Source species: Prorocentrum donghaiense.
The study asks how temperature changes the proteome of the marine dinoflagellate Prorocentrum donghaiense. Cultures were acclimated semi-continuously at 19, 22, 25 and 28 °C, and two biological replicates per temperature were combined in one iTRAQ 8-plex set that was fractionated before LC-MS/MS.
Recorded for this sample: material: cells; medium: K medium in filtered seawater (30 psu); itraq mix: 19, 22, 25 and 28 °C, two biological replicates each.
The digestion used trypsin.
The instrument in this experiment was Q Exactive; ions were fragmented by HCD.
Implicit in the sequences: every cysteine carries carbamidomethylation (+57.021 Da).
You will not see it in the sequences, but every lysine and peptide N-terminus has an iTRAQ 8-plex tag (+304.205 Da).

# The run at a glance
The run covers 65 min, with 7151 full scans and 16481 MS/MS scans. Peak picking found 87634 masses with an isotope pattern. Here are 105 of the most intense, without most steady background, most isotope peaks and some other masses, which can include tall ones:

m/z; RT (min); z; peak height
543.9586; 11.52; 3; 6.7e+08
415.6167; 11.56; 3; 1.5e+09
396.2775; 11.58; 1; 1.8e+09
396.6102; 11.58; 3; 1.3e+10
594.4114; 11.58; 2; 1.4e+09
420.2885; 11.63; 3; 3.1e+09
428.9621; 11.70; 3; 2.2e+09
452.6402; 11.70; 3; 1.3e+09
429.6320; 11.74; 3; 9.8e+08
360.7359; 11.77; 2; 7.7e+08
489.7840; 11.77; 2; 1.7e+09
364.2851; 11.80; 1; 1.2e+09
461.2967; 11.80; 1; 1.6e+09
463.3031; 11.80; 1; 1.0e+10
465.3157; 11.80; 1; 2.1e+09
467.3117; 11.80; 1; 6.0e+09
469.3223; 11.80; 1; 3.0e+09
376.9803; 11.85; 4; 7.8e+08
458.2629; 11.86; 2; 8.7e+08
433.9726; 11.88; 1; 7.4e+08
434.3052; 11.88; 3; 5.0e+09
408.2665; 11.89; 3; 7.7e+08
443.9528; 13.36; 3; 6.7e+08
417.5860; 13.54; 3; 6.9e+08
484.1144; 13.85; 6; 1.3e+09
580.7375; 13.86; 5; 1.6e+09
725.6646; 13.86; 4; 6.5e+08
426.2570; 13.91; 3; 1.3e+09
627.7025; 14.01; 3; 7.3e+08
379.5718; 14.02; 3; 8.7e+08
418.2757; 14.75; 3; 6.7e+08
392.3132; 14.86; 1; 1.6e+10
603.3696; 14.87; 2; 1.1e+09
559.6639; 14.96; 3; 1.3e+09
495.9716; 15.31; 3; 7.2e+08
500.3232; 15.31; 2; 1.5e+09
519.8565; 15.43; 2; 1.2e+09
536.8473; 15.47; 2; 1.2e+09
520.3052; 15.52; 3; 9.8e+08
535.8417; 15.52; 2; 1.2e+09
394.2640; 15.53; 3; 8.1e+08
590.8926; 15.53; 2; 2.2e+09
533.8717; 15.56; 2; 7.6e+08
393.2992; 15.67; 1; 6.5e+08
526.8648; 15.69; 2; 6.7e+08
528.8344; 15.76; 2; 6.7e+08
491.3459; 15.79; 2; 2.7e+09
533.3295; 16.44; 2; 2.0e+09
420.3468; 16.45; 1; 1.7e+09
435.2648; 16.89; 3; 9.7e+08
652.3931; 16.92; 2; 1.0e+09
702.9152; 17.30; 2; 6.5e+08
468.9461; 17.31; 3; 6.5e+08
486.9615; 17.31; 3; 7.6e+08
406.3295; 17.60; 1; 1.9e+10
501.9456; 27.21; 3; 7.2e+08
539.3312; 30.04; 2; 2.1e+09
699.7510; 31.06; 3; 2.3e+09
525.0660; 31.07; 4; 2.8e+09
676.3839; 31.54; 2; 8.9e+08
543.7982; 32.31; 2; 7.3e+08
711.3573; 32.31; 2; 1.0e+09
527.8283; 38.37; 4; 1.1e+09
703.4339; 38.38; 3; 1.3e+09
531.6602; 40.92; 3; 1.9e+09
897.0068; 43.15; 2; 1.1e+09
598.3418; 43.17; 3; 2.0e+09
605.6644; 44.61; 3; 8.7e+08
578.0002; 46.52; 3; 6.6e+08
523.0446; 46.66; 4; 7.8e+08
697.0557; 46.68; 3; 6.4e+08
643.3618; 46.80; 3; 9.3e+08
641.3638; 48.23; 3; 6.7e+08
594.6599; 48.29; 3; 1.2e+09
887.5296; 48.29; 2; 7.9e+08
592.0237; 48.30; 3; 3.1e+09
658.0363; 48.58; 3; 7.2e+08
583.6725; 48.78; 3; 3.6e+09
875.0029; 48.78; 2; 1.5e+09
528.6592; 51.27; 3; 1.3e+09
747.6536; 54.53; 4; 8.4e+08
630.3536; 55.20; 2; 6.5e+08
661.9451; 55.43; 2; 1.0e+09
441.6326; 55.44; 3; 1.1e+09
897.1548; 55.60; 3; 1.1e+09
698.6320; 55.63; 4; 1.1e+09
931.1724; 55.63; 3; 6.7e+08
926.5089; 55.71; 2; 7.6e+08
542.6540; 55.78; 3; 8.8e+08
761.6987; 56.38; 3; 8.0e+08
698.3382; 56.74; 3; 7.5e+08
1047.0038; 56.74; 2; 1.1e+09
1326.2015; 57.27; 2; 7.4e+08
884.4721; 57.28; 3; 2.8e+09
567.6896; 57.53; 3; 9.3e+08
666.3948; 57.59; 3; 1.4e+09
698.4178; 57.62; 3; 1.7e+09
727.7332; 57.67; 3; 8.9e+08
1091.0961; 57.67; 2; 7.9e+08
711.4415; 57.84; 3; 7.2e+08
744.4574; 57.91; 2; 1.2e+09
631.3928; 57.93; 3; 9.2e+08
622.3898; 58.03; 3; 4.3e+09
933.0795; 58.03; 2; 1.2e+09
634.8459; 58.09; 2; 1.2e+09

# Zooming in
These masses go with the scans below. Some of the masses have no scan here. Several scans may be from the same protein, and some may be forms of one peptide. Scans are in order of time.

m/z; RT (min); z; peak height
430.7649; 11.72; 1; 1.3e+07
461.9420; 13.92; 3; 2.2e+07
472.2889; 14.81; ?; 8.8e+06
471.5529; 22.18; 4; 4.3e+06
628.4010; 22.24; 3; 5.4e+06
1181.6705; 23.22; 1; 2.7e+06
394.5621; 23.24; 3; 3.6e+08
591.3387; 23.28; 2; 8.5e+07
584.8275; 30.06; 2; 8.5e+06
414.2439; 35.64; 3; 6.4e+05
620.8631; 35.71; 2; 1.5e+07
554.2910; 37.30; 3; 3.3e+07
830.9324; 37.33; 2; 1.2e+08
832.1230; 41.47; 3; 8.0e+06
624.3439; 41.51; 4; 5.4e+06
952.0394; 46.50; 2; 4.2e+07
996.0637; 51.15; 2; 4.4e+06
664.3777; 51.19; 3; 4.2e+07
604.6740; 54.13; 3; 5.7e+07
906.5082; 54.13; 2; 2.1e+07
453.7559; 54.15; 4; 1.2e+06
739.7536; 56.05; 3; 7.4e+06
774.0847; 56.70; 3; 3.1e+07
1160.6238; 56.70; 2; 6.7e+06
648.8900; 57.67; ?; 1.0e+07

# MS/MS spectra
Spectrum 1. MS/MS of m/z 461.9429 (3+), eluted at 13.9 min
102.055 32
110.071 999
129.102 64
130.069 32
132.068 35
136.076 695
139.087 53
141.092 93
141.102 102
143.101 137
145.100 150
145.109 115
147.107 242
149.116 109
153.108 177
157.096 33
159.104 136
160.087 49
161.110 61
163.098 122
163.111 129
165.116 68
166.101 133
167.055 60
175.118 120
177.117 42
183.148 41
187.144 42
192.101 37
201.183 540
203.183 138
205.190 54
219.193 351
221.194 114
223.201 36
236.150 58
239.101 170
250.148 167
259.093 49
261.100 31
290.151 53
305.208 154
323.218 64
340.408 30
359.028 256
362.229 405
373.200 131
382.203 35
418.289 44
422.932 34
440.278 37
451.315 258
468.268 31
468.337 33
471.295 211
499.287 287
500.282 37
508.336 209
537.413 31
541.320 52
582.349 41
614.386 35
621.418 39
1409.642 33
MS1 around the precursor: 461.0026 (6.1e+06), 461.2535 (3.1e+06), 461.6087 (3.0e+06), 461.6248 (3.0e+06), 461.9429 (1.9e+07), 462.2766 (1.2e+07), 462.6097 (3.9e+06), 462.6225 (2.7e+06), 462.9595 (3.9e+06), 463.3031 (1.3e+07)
Proposed peptide: GHYTIGK, 55%
Protein: Tubulin alpha chain (PCOR1329_LOCUS12374, A0ABN9QL57, Prorocentrum cordatum), if the peptide is right
Peak annotations: H immonium (110.07), Y immonium (136.08), b1 (362.23), b2 (499.29), y1 (451.32), a2 (471.30), y2 (508.34), b2²⁺ (250.15), cleaved tag (305.21), b4-H2O²⁺ (373.20), y3 (621.42), b4²⁺ (382.20)

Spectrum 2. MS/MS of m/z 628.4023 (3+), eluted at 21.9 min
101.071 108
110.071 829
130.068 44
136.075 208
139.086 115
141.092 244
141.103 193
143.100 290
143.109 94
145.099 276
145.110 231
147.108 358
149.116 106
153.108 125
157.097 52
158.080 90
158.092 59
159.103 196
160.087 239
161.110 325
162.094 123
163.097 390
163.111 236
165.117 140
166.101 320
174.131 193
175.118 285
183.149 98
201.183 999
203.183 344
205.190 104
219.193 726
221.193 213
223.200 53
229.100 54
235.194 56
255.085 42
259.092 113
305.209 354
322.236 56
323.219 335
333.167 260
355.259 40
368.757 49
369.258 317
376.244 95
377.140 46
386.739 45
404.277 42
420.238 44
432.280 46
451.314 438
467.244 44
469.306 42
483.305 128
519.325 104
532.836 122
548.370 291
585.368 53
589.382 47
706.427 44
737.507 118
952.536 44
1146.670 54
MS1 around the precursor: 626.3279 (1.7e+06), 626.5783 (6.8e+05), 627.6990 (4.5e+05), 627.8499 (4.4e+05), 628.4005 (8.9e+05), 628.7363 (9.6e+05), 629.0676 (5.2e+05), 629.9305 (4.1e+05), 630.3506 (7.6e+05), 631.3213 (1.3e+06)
Proposed peptide: KPMVLASPK, 90%
Protein: Tubulin alpha chain (PCOR1329_LOCUS59089, A0ABN9VP90, Prorocentrum cordatum)
Peak annotations: y1 (451.31), cleaved tag (305.21), b1²⁺ (369.26), y2 (548.37), b3²⁺ (483.31), b4²⁺ (532.84), b1 (737.51), y8 (1146.67), b5²⁺ (589.38), y4 (706.43)

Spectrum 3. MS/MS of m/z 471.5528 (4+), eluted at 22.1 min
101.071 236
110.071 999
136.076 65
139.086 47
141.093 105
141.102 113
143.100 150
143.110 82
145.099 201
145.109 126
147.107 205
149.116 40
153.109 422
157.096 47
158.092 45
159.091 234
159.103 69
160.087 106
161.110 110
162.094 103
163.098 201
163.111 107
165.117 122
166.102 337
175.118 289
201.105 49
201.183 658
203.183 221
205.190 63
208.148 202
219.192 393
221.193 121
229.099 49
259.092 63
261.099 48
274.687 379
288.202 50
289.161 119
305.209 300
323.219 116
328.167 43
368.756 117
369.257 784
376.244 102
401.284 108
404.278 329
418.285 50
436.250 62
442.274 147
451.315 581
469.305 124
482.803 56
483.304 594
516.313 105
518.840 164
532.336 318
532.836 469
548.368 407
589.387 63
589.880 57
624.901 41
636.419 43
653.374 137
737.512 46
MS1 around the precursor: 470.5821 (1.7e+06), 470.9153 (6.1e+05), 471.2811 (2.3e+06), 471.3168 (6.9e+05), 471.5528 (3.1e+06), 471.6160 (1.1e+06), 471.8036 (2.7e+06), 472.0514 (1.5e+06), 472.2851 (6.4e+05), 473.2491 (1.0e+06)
Same neutral mass as scan 2, in a different charge state and at about the same time. Shared peaks include scan 2's b1, b1²⁺, b3²⁺, b4²⁺, b5²⁺, y1 and y2.
Proposed peptide: KPMVLASPK, 99%
Protein: Tubulin alpha chain (PCOR1329_LOCUS59089, A0ABN9VP90, Prorocentrum cordatum)
Peak annotations: b1²⁺ (369.26), b3²⁺ (483.30), y1 (451.32), b4²⁺ (532.84), y2 (548.37), y2²⁺ (274.69), cleaved tag (305.21), y7-H2O²⁺ (516.31), b5²⁺ (589.39), b1 (737.51), internal-PMV (328.17), b6²⁺ (624.90)

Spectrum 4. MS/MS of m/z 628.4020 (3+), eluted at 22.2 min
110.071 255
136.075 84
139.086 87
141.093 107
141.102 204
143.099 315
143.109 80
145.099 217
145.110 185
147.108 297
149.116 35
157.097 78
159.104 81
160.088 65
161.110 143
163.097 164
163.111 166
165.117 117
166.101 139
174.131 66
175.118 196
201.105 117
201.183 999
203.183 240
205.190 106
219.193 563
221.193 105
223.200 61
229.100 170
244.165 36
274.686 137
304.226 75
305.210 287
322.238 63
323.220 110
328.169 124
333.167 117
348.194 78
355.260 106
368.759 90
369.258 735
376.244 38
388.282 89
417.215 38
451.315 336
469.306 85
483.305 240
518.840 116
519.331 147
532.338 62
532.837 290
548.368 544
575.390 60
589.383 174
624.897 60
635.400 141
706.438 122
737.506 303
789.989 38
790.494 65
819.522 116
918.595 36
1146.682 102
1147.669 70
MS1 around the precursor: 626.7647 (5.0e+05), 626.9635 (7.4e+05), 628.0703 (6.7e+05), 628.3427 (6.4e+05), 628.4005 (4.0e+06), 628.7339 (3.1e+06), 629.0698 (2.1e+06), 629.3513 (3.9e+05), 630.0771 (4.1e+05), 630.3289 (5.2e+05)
Same precursor as scan 2 and at about the same time. Shared peaks include scan 2's b1²⁺, b3²⁺, b4²⁺, b5²⁺, y1, y2, y4 and y8.
Proposed peptide: KPMVLASPK, 99%
Protein: Tubulin alpha chain (PCOR1329_LOCUS59089, A0ABN9VP90, Prorocentrum cordatum)
Peak annotations: b1²⁺ (369.26), y2 (548.37), y1 (451.32), b1 (737.51), b4²⁺ (532.84), cleaved tag (305.21), b3²⁺ (483.31), b5²⁺ (589.38), y3 (635.40), y2²⁺ (274.69), internal-PMV (328.17), y4 (706.44), y5 (819.52), y8 (1146.68), b6²⁺ (624.90), y6 (918.60)

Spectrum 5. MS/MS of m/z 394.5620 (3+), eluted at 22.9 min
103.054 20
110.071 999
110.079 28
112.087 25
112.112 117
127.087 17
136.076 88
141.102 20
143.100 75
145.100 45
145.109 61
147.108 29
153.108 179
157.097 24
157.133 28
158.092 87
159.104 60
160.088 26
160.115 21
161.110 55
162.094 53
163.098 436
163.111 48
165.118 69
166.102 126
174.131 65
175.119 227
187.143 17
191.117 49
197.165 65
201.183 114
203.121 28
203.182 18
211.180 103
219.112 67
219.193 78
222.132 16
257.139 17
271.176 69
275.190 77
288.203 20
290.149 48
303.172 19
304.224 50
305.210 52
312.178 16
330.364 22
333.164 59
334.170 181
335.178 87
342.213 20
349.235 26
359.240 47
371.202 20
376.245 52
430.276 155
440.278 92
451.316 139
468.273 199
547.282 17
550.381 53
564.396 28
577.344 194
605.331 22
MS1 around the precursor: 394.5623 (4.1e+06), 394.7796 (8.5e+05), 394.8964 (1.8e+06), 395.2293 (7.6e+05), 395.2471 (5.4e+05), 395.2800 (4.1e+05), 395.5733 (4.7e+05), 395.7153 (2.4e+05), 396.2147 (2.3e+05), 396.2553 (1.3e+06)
Proposed peptide: YHFAALR, 99%
Protein: Uncharacterized protein (PCOR1329_LOCUS48528, A0ABN9UH97, Prorocentrum cordatum)
Peak annotations: H immonium (110.07), y1 (175.12), b1 (468.27), y5 (577.34), y4 (430.28), a1 (440.28), Y immonium (136.08), y1-NH3 (158.09), y2-NH3 (271.18), internal-FA (219.11), cleaved tag (305.21), internal-FA-CO (191.12), internal-FAA (290.15), y3 (359.24), R-NH3 immonium (112.09), b2 (605.33), y3-NH3 (342.21), y2 (288.20), b2²⁺ (303.17)

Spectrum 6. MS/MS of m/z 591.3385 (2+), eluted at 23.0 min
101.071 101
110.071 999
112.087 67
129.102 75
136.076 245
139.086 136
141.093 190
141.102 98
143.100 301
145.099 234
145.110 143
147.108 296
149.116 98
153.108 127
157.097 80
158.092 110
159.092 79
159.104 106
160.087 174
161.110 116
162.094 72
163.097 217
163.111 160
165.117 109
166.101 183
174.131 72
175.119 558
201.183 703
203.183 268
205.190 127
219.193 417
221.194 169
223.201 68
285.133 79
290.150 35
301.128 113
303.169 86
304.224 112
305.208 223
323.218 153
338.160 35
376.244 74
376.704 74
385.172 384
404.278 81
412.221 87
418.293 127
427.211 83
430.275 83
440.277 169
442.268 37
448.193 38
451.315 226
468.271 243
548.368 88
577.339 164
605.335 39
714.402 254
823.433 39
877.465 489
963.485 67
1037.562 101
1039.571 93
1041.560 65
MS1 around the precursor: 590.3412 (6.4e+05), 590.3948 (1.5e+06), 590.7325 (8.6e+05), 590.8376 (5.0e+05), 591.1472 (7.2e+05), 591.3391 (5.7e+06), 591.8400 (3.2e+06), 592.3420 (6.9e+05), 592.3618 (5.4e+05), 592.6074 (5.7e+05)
Same neutral mass as scan 5, in a different charge state and at about the same time. Recurring here: scan 5's b1, b2, y1, y4 and y5.
Proposed peptide: YHFAALR, 98%
Protein: Uncharacterized protein (PCOR1329_LOCUS48528, A0ABN9UH97, Prorocentrum cordatum)
Peak annotations: H immonium (110.07), y1 (175.12), y6 (714.40), Y immonium (136.08), b1 (468.27), cleaved tag (305.21), a1 (440.28), y5 (577.34), y1-NH3 (158.09), b4²⁺ (412.22), y4 (430.28), R-NH3 immonium (112.09), b4 (823.43), b2 (605.34), internal-FAA (290.15)

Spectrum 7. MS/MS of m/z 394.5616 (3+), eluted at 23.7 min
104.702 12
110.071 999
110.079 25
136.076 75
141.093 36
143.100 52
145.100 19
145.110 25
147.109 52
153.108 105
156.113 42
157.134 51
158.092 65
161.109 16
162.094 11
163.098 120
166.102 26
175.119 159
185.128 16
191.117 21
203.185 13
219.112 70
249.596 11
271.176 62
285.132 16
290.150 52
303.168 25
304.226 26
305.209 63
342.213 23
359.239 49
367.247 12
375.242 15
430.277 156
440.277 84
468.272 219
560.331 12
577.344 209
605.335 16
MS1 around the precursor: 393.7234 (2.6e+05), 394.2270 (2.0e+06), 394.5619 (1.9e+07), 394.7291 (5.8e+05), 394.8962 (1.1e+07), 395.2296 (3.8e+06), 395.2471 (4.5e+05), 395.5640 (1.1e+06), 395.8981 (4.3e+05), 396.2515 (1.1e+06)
Same neutral mass as scan 6, at another charge. Shared peaks include scan 6's b1, b2, y1, y4 and y5.
Proposed peptide: YHFAALR, 95%
Protein: Uncharacterized protein (PCOR1329_LOCUS48528, A0ABN9UH97, Prorocentrum cordatum)
Peak annotations: H immonium (110.07), b1 (468.27), y5 (577.34), y1 (175.12), y4 (430.28), a1 (440.28), Y immonium (136.08), internal-FA (219.11), y1-NH3 (158.09), cleaved tag (305.21), y2-NH3 (271.18), internal-FAA (290.15), internal-AL-CO (157.13), y3 (359.24), b2²⁺ (303.17), y3-NH3 (342.21), internal-FA-CO (191.12), b2 (605.34), internal-AL (185.13), internal-HF (285.13)

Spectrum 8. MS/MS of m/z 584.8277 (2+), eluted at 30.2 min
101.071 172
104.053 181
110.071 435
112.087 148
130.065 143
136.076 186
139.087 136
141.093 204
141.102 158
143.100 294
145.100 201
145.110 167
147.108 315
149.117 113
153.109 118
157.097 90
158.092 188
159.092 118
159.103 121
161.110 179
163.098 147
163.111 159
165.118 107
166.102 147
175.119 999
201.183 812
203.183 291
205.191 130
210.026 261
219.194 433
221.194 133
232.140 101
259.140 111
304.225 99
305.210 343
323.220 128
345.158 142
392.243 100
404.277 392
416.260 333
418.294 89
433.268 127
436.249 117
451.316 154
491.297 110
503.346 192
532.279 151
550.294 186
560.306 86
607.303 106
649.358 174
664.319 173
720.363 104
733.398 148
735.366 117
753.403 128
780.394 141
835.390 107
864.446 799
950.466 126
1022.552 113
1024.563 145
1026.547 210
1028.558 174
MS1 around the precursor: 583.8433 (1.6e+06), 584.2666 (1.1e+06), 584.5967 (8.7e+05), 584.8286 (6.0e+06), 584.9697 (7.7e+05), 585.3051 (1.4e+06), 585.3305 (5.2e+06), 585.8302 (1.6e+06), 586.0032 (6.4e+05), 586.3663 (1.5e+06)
Proposed peptide: MNVMLTR, 98%
Protein: DNA2/NAM7 helicase-like C-terminal domain-containing protein (PCOR1329_LOCUS24803, A0ABN9S0M8, Prorocentrum cordatum)
Peak annotations: y1 (175.12), cleaved tag (305.21), y1-NH3 (158.09), b2 (550.29), M immonium (104.05), b3 (649.36), b2-H2O (532.28), y6 (733.40), R-NH3 immonium (112.09), b4 (780.39), b1 (436.25), y2-NH3 (259.14)

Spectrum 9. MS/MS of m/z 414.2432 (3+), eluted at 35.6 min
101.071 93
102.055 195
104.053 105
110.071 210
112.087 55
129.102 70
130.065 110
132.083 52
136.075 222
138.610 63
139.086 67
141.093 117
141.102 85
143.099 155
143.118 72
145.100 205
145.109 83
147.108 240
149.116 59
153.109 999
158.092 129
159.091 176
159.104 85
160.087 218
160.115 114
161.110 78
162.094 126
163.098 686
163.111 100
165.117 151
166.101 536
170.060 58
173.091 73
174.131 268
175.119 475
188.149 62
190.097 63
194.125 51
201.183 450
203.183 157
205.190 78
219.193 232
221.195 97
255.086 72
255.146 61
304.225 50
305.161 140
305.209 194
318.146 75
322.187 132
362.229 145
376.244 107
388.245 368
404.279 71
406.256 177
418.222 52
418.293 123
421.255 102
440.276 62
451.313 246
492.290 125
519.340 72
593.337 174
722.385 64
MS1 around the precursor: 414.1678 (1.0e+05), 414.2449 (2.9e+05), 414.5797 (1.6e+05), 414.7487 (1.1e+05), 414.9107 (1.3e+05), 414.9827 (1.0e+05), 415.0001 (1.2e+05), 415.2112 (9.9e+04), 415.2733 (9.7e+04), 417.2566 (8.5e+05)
Proposed peptide: TLETAVFR, 98%
Protein: Endonuclease/exonuclease/phosphatase domain-containing protein (PCOR1329_LOCUS27251, A0ABN9S7Q5, Prorocentrum cordatum)
Peak annotations: y1 (175.12), E immonium (102.06), cleaved tag (305.21), b1 (406.26), y5 (593.34), y2-NH3 (305.16), y2 (322.19), y1-NH3 (158.09), y4 (492.29), y3 (421.26), b2 (519.34), y6 (722.39), R-NH3 immonium (112.09)

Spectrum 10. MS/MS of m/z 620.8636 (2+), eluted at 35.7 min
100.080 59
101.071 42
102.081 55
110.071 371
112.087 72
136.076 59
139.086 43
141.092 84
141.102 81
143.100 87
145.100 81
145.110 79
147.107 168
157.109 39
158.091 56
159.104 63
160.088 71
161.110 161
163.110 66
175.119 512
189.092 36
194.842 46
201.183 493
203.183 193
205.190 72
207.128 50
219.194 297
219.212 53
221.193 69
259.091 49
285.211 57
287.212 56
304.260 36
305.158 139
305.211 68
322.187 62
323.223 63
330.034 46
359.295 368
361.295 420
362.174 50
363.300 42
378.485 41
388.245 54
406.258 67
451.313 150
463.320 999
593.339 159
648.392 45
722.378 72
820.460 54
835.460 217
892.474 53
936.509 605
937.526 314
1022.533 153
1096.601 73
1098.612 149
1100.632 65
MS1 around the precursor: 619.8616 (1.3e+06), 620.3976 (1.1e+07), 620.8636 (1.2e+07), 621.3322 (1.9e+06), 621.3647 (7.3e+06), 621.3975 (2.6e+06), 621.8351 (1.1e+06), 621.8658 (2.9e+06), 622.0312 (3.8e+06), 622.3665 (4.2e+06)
The same neutral mass as scan 9, in a different charge state and at about the same time. Recurring here: scan 9's b1, y1, y2, y5 and y6.
Proposed peptide: TLETAVFR, 90%
Protein: Endonuclease/exonuclease/phosphatase domain-containing protein (PCOR1329_LOCUS27251, A0ABN9S7Q5, Prorocentrum cordatum)
Peak annotations: y1 (175.12), y7 (835.46), y5 (593.34), y2-NH3 (305.16), y6 (722.38), R-NH3 immonium (112.09), cleaved tag (305.21), b1 (406.26), y2 (322.19), y1-NH3 (158.09), b5 (820.46), b3 (648.39), y1-H2O (157.11)

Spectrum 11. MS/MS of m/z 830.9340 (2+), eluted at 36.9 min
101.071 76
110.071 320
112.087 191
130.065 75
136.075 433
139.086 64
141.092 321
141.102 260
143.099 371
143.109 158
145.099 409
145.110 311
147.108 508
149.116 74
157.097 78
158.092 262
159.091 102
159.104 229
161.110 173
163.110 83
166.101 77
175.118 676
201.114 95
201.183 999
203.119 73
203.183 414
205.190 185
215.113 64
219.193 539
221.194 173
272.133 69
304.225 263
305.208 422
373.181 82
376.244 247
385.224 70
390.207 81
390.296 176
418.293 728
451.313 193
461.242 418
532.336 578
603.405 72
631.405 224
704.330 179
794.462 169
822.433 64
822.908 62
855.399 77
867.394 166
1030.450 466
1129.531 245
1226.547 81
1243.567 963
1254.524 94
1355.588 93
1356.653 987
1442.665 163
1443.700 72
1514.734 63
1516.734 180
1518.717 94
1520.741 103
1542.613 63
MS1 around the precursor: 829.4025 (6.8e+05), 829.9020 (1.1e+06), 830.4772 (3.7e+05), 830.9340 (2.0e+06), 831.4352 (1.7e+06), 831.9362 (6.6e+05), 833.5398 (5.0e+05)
Proposed peptide: INVYYNEATGGR, 99%
Protein: Tubulin alpha chain (PCOR1329_LOCUS12374, A0ABN9QL57, Prorocentrum cordatum)
Peak annotations: y11 (1243.57), b1 (418.29), y1 (175.12), b2 (532.34), y9 (1030.45), Y immonium (136.08), cleaved tag (305.21), y5 (461.24), y1-NH3 (158.09), y10 (1129.53), b3 (631.41), R-NH3 immonium (112.09), y7 (704.33), a1 (390.30), b4 (794.46), y8 (867.39), y4-NH3 (373.18), y11-NH3 (1226.55), y4 (390.21), a3 (603.41), y3-NH3 (272.13), y2-NH3 (215.11)

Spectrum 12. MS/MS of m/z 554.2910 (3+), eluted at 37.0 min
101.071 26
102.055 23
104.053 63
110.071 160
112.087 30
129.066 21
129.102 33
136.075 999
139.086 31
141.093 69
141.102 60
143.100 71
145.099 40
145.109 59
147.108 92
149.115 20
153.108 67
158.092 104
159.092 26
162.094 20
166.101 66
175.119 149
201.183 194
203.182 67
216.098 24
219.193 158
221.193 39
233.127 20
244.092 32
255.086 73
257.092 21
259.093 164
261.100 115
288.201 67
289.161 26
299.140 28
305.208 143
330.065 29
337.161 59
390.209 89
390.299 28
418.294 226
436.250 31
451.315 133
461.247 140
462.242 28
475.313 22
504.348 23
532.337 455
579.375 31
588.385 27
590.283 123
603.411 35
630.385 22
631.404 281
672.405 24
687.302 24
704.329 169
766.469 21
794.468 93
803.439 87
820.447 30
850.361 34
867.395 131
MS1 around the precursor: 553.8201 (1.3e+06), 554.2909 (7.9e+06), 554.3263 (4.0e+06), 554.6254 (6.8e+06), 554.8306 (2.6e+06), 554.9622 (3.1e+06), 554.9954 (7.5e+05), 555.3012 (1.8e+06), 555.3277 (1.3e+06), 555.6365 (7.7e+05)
Same neutral mass as scan 11, at another charge and at about the same time. The peaks in common include that scan's b2, b3, b4, y1, y4, y5, y7 and y8.
Proposed peptide: INVYYNEATGGR, 99%
Protein: Tubulin alpha chain (PCOR1329_LOCUS12374, A0ABN9QL57, Prorocentrum cordatum)
Peak annotations: Y immonium (136.08), b2 (532.34), b3 (631.40), b1 (418.29), y7 (704.33), y1 (175.12), y5 (461.25), y8 (867.40), y6 (590.28), y1-NH3 (158.09), b4 (794.47), y4 (390.21), a3 (603.41), y8-NH3 (850.36), internal-NE (244.09), R-NH3 immonium (112.09), a1 (390.30), y3 (289.16), y7-NH3 (687.30), internal-TGG (216.10), E immonium (102.06), a2 (504.35), a4 (766.47)

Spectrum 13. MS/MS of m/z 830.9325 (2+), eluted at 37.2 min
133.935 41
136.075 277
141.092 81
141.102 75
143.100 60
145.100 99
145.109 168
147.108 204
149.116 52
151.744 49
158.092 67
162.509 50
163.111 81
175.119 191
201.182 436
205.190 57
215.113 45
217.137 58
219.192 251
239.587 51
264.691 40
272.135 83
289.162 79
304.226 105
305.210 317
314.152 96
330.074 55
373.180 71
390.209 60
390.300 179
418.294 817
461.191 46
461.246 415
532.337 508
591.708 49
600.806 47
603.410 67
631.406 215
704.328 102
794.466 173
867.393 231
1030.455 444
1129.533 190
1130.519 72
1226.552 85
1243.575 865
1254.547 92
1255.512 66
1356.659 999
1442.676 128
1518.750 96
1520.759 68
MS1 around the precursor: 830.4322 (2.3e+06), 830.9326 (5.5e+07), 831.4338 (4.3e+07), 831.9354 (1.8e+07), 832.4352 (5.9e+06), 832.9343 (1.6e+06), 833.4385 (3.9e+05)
Same neutral mass as scan 12, at another charge and at about the same time. The peaks in common include that scan's b3, b4, y1, y3, y4, y5, y7 and y8.
Proposed peptide: INVYYNEATGGR, 99%
Protein: Tubulin alpha chain (PCOR1329_LOCUS12374, A0ABN9QL57, Prorocentrum cordatum)
Peak annotations: y11 (1243.58), b1 (418.29), b2 (532.34), y9 (1030.46), y5 (461.25), cleaved tag (305.21), Y immonium (136.08), y8 (867.39), b3 (631.41), y1 (175.12), y10 (1129.53), a1 (390.30), b4 (794.47), y7 (704.33), y11-NH3 (1226.55), y3-NH3 (272.14), y3 (289.16), y4-NH3 (373.18), y1-NH3 (158.09), a3 (603.41), y4 (390.21), y2-NH3 (215.11)

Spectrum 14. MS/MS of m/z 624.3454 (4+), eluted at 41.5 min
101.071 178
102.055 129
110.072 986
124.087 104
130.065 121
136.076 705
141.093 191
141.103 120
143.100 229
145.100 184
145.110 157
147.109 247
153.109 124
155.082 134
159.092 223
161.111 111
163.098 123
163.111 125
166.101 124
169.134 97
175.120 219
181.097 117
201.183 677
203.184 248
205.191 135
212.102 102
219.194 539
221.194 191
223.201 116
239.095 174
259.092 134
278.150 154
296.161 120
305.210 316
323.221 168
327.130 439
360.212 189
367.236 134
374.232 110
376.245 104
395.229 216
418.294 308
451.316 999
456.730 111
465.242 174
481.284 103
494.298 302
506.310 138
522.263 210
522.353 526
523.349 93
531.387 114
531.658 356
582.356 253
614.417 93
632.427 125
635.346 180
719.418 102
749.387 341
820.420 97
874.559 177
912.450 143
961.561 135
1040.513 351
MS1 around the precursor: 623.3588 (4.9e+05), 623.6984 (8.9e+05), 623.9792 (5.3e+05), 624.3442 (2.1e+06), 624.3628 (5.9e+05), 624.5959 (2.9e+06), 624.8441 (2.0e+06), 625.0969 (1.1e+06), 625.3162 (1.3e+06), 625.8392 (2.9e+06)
Proposed peptide: CGINYQPPTVVPGGDLAK, 99%
Protein: Tubulin alpha chain (PCOR1329_LOCUS12374, A0ABN9QL57, Prorocentrum cordatum)
Peak annotations: y1 (451.32), Y immonium (136.08), y2 (522.35), internal-PGGD (327.13), b6 (1040.51), b4 (749.39), cleaved tag (305.21), internal-PPTVV (494.30), internal-PPTV (395.23), b2 (522.26), b3 (635.35), Q immonium (101.07), b1 (465.24), internal-PPT-H2O (278.15), b5 (912.45), y7 (961.56), internal-PPT (296.16), y7²⁺ (481.28), y12-NH3²⁺ (719.42), internal-PGG (212.10)

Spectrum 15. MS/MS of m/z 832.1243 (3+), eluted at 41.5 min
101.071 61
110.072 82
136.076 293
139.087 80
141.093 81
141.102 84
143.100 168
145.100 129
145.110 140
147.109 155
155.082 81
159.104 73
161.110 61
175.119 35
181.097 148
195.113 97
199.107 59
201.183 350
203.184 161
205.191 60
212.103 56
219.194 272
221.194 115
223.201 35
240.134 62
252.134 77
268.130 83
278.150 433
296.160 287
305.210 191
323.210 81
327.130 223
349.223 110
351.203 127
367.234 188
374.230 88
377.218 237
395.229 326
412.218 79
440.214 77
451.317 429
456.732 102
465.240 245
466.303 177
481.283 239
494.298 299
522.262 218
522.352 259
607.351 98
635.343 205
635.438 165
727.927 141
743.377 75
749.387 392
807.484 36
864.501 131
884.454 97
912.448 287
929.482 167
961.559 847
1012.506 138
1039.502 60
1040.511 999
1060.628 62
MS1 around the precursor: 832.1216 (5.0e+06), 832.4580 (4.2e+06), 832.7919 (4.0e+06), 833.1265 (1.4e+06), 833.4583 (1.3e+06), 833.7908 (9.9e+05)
The same neutral mass as scan 14, in a different charge state and at about the same time. The peaks in common include that scan's b3, b4, b5, b6, y1, y2, y7 and y7²⁺.
Proposed peptide: CGINYQPPTVVPGGDLAK, 99%
Protein: Tubulin alpha chain (PCOR1329_LOCUS12374, A0ABN9QL57, Prorocentrum cordatum)
Peak annotations: b6 (1040.51), y7 (961.56), internal-PPT-H2O (278.15), y1 (451.32), b4 (749.39), internal-PPTV (395.23), internal-PPTVV (494.30), Y immonium (136.08), internal-PPT (296.16), b5 (912.45), y2 (522.35), b1 (465.24), y7²⁺ (481.28), internal-PGGD (327.13), b2 (522.26), b3 (635.34), cleaved tag (305.21), y3 (635.44), internal-PT-H2O (181.10), y12²⁺ (727.93), y6 (864.50), a3 (607.35), a5 (884.45), internal-PP (195.11), internal-PG (155.08), internal-PGGDL (440.21), y8 (1060.63), Q immonium (101.07), internal-PT (199.11), internal-PGG (212.10), y5 (807.48)

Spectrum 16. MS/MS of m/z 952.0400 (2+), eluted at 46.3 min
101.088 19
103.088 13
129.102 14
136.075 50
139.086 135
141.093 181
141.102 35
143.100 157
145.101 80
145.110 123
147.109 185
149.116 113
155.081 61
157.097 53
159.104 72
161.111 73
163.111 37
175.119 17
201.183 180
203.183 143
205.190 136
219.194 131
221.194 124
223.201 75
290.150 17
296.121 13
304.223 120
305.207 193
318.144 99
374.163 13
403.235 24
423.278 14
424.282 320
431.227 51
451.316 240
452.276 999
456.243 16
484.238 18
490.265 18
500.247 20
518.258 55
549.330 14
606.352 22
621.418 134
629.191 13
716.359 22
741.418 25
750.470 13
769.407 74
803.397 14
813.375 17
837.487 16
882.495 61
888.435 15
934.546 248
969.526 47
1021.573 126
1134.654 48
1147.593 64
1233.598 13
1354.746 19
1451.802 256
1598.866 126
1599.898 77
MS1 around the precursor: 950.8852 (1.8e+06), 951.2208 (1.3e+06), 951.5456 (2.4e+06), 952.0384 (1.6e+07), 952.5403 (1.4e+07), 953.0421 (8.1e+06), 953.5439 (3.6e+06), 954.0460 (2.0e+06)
Proposed peptide: FPGYLAPSSDLK, 70%
Protein: Uncharacterized protein (PCOR1329_LOCUS7763, A0ABN9Q3V9, Prorocentrum cordatum), if the peptide is right
Peak annotations: b1 (452.28), a1 (424.28), y11 (1451.80), y1 (451.32), y7 (1021.57), internal-PGY (318.14), b4 (769.41), b5 (882.50), internal-PGYL (431.23), Y immonium (136.08), y8 (1134.65), a4 (741.42), b3 (606.35), y10 (1354.75), b2 (549.33)

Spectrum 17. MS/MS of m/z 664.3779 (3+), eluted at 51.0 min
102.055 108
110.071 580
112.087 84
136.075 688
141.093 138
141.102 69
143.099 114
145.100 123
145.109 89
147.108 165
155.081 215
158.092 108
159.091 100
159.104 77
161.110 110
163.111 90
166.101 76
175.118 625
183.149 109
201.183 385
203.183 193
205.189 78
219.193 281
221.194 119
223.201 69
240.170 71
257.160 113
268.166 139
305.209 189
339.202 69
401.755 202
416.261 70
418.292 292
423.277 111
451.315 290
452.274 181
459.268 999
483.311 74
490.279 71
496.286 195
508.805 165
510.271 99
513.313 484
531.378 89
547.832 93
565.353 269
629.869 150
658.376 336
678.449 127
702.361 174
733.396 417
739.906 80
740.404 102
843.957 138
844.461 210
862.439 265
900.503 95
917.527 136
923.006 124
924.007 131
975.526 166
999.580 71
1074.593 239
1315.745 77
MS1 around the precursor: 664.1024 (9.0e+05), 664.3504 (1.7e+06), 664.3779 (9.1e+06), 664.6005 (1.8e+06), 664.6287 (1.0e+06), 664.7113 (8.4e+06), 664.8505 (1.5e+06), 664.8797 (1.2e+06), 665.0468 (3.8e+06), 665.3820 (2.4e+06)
Proposed peptide: LIRDDVLEGYPGLAR, 99%
Protein: GST C-terminal domain-containing protein (PCOR1329_LOCUS4175, A0ABN9PQX9, Prorocentrum cordatum)
Peak annotations: b5²⁺ (459.27), Y immonium (136.08), y1 (175.12), y5 (513.31), y7 (733.40), b9²⁺ (658.38), b1 (418.29), b7²⁺ (565.35), y8 (862.44), y10 (1074.59), internal-PG (155.08), b4²⁺ (401.76), y5-NH3 (496.29), cleaved tag (305.21), y9 (975.53), b6²⁺ (508.81), b8²⁺ (629.87), internal-PGL (268.17), b5 (917.53), y5²⁺ (257.16), E immonium (102.06), y1-NH3 (158.09), b10²⁺ 13C (740.40), b5-NH3 (900.50), b2 (531.38), R-NH3 immonium (112.09), b10²⁺ (739.91), b9 (1315.75), b6-NH3 (999.58), y4 (416.26), internal-PGLA (339.20)

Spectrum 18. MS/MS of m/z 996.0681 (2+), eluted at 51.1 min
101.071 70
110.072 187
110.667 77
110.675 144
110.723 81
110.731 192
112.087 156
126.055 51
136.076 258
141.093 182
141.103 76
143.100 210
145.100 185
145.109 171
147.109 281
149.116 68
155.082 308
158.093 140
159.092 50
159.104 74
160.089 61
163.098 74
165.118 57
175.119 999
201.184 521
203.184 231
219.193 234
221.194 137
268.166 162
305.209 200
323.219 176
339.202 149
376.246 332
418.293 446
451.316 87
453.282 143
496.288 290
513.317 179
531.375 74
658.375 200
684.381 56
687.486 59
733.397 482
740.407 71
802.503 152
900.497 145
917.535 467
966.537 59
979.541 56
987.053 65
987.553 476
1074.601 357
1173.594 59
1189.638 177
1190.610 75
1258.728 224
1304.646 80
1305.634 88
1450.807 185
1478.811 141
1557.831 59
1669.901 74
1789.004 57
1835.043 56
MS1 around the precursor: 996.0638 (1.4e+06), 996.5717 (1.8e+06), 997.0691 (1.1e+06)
The same neutral mass as scan 17, in a different charge state and at about the same time. Shared peaks include scan 17's b1, b2, b5, b9²⁺, y1, y5, y7 and y10.
Proposed peptide: LIRDDVLEGYPGLAR, 90%
Protein: GST C-terminal domain-containing protein (PCOR1329_LOCUS4175, A0ABN9PQX9, Prorocentrum cordatum)
Peak annotations: y1 (175.12), y7 (733.40), precursor-NH3²⁺ (987.55), b5 (917.54), b1 (418.29), y10 (1074.60), internal-PG (155.08), y5-NH3 (496.29), Y immonium (136.08), b8 (1258.73), b9²⁺ (658.38), y5 (513.32), y11 (1189.64), internal-PGL (268.17), R-NH3 immonium (112.09), b4 (802.50), internal-PGLA (339.20), b5-NH3 (900.50), b10 (1478.81), y1-NH3 (158.09), y12 (1304.65), b2 (531.38), precursor-H2O²⁺ (987.05), b11-H2O (1557.83), b3 (687.49)

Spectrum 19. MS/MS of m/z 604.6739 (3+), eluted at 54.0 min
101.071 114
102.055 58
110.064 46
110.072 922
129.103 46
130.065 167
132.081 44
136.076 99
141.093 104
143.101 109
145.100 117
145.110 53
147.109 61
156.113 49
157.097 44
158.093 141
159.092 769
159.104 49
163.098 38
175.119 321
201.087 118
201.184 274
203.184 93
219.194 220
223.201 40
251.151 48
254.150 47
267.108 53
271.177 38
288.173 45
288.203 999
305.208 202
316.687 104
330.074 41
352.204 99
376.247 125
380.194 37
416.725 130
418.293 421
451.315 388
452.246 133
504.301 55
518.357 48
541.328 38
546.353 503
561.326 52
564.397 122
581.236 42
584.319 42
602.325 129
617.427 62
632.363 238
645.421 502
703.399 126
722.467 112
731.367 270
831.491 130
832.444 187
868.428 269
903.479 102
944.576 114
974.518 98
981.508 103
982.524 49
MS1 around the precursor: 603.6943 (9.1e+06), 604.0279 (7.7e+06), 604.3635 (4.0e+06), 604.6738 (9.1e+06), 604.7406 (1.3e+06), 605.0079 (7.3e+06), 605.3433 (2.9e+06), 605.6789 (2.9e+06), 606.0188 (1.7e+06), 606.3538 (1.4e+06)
Proposed peptide: IQVWLHEQADLR, 99%
Protein: Small nuclear ribonucleoprotein E (PCOR1329_LOCUS85101, A0ABN9YE81, Prorocentrum cordatum)
Peak annotations: y2 (288.20), H immonium (110.07), W immonium (159.09), b2 (546.35), b3 (645.42), b1 (418.29), y1 (175.12), y6 (731.37), y7 (868.43), y1-NH3 (158.09), b4 (831.49), y5 (602.33), Q immonium (101.07), b5 (944.58), y8 (981.51), a3 (617.43), E immonium (102.06), internal-HE (267.11), a2 (518.36), internal-LH (251.15), y5-H2O (584.32), b6²⁺ (541.33), y2-NH3 (271.18), internal-LHE (380.19)

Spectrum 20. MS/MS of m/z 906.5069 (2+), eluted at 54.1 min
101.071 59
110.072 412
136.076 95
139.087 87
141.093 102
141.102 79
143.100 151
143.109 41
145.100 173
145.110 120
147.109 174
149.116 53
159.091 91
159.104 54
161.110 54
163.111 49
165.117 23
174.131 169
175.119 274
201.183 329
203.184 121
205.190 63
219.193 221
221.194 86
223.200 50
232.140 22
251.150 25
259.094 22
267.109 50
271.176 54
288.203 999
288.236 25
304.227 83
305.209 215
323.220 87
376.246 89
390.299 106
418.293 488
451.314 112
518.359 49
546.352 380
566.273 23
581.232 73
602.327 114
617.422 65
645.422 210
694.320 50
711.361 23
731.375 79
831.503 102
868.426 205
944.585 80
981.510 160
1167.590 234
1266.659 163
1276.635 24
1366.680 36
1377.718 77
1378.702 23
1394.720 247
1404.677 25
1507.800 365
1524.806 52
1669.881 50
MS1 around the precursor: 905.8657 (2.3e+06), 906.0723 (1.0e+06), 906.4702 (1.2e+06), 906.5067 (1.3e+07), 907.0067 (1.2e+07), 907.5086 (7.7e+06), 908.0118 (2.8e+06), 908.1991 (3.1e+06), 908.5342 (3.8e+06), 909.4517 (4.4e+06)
Same neutral mass as scan 19, at another charge and at about the same time. Recurring here: scan 19's b4, b5, y1, y2, y5, y6, y7 and y8.
Proposed peptide: IQVWLHEQADLR, 99%
Protein: Small nuclear ribonucleoprotein E (PCOR1329_LOCUS85101, A0ABN9YE81, Prorocentrum cordatum)
Peak annotations: y2 (288.20), b1 (418.29), H immonium (110.07), b2 (546.35), b10-NH3 (1507.80), y1 (175.12), y11 (1394.72), y9 (1167.59), b3 (645.42), y7 (868.43), y10 (1266.66), y8 (981.51), y5 (602.33), a1 (390.30), b4 (831.50), W immonium (159.09), b5 (944.59), y6 (731.38), a3 (617.42), Q immonium (101.07), y2-NH3 (271.18), b10 (1524.81), internal-HE (267.11), a2 (518.36), internal-LH (251.15), internal-WLHE (566.27)

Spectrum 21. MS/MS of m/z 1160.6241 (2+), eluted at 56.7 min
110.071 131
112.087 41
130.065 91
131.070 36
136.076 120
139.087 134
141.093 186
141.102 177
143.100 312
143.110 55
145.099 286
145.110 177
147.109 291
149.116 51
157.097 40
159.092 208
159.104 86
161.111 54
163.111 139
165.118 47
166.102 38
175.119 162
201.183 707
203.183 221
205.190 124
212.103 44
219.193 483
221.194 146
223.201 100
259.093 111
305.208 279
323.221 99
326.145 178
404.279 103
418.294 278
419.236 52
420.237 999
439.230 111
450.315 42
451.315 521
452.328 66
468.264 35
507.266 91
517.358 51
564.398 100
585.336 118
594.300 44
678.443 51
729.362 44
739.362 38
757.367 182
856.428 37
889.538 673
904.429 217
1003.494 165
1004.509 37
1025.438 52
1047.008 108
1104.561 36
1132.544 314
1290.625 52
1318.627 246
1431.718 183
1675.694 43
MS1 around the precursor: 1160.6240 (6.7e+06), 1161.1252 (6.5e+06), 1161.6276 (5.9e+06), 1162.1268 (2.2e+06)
Proposed peptide: N(deam)SSYFVEWIPNNIK, 99%
Protein: Tubulin alpha chain (PCOR1329_LOCUS12374, A0ABN9QL57, Prorocentrum cordatum)
Peak annotations: b1 (420.24), y5 (889.54), y1 (451.32), b7 (1132.54), cleaved tag (305.21), b8 (1318.63), b5 (904.43), W immonium (159.09), b9 (1431.72), b4 (757.37), internal-PNN (326.15), b6 (1003.49), Y immonium (136.08), internal-IPNN (439.23), y2 (564.40), b2 (507.27), a8 (1290.63), y3 (678.44), b3 (594.30), a4 (729.36), b4-H2O (739.36)

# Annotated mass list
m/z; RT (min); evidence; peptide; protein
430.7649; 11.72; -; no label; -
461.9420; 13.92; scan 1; GHYTIGK (uncertain); Tubulin alpha chain (A0ABN9QL57), if the peptide is right
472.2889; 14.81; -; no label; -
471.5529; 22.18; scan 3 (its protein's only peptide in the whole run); KPMVLASPK; Tubulin alpha chain (A0ABN9VP90) (rests on one peptide)
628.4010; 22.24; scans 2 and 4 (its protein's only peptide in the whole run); KPMVLASPK; Tubulin alpha chain (A0ABN9VP90) (rests on one peptide)
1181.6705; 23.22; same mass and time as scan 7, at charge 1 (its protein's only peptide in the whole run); YHFAALR; Uncharacterized protein (A0ABN9UH97) (rests on one peptide)
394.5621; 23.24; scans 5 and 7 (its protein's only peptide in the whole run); YHFAALR; Uncharacterized protein (A0ABN9UH97) (rests on one peptide)
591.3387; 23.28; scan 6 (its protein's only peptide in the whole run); YHFAALR; Uncharacterized protein (A0ABN9UH97) (rests on one peptide)
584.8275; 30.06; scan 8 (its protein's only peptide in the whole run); MNVMLTR; DNA2/NAM7 helicase-like C-terminal domain-containing protein (A0ABN9S0M8) (rests on one peptide)
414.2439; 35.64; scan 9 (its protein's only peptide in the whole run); TLETAVFR; Endonuclease/exonuclease/phosphatase domain-containing protein (A0ABN9S7Q5) (rests on one peptide)
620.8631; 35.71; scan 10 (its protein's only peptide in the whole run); TLETAVFR; Endonuclease/exonuclease/phosphatase domain-containing protein (A0ABN9S7Q5) (rests on one peptide)
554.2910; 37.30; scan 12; INVYYNEATGGR; Tubulin alpha chain (A0ABN9QL57)
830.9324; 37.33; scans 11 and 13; INVYYNEATGGR; Tubulin alpha chain (A0ABN9QL57)
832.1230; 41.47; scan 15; CGINYQPPTVVPGGDLAK; Tubulin alpha chain (A0ABN9QL57)
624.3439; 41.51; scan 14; CGINYQPPTVVPGGDLAK; Tubulin alpha chain (A0ABN9QL57)
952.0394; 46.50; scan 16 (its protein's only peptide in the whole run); FPGYLAPSSDLK (uncertain); Uncharacterized protein (A0ABN9Q3V9), if the peptide is right (rests on one peptide)
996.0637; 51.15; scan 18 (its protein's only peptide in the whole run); LIRDDVLEGYPGLAR; GST C-terminal domain-containing protein (A0ABN9PQX9) (rests on one peptide)
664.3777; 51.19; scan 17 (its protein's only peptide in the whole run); LIRDDVLEGYPGLAR; GST C-terminal domain-containing protein (A0ABN9PQX9) (rests on one peptide)
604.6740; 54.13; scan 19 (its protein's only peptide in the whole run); IQVWLHEQADLR; Small nuclear ribonucleoprotein E (A0ABN9YE81) (rests on one peptide)
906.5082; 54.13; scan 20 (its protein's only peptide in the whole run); IQVWLHEQADLR; Small nuclear ribonucleoprotein E (A0ABN9YE81) (rests on one peptide)
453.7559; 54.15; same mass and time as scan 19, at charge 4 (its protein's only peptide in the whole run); IQVWLHEQADLR; Small nuclear ribonucleoprotein E (A0ABN9YE81) (rests on one peptide)
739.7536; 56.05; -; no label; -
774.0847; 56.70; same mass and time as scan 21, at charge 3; N(deam)SSYFVEWIPNNIK; Tubulin alpha chain (A0ABN9QL57)
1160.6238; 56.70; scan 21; N(deam)SSYFVEWIPNNIK; Tubulin alpha chain (A0ABN9QL57)
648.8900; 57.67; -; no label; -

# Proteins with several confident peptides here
- Scans 11, 12, 13, 14, 15 and 21: 3 peptides of Tubulin alpha chain (PCOR1329_LOCUS12374, A0ABN9QL57, Prorocentrum cordatum). These scans cover residues 13-26, 420-437 and 619-630 of its 672 residues. Scan 1 may belong here too.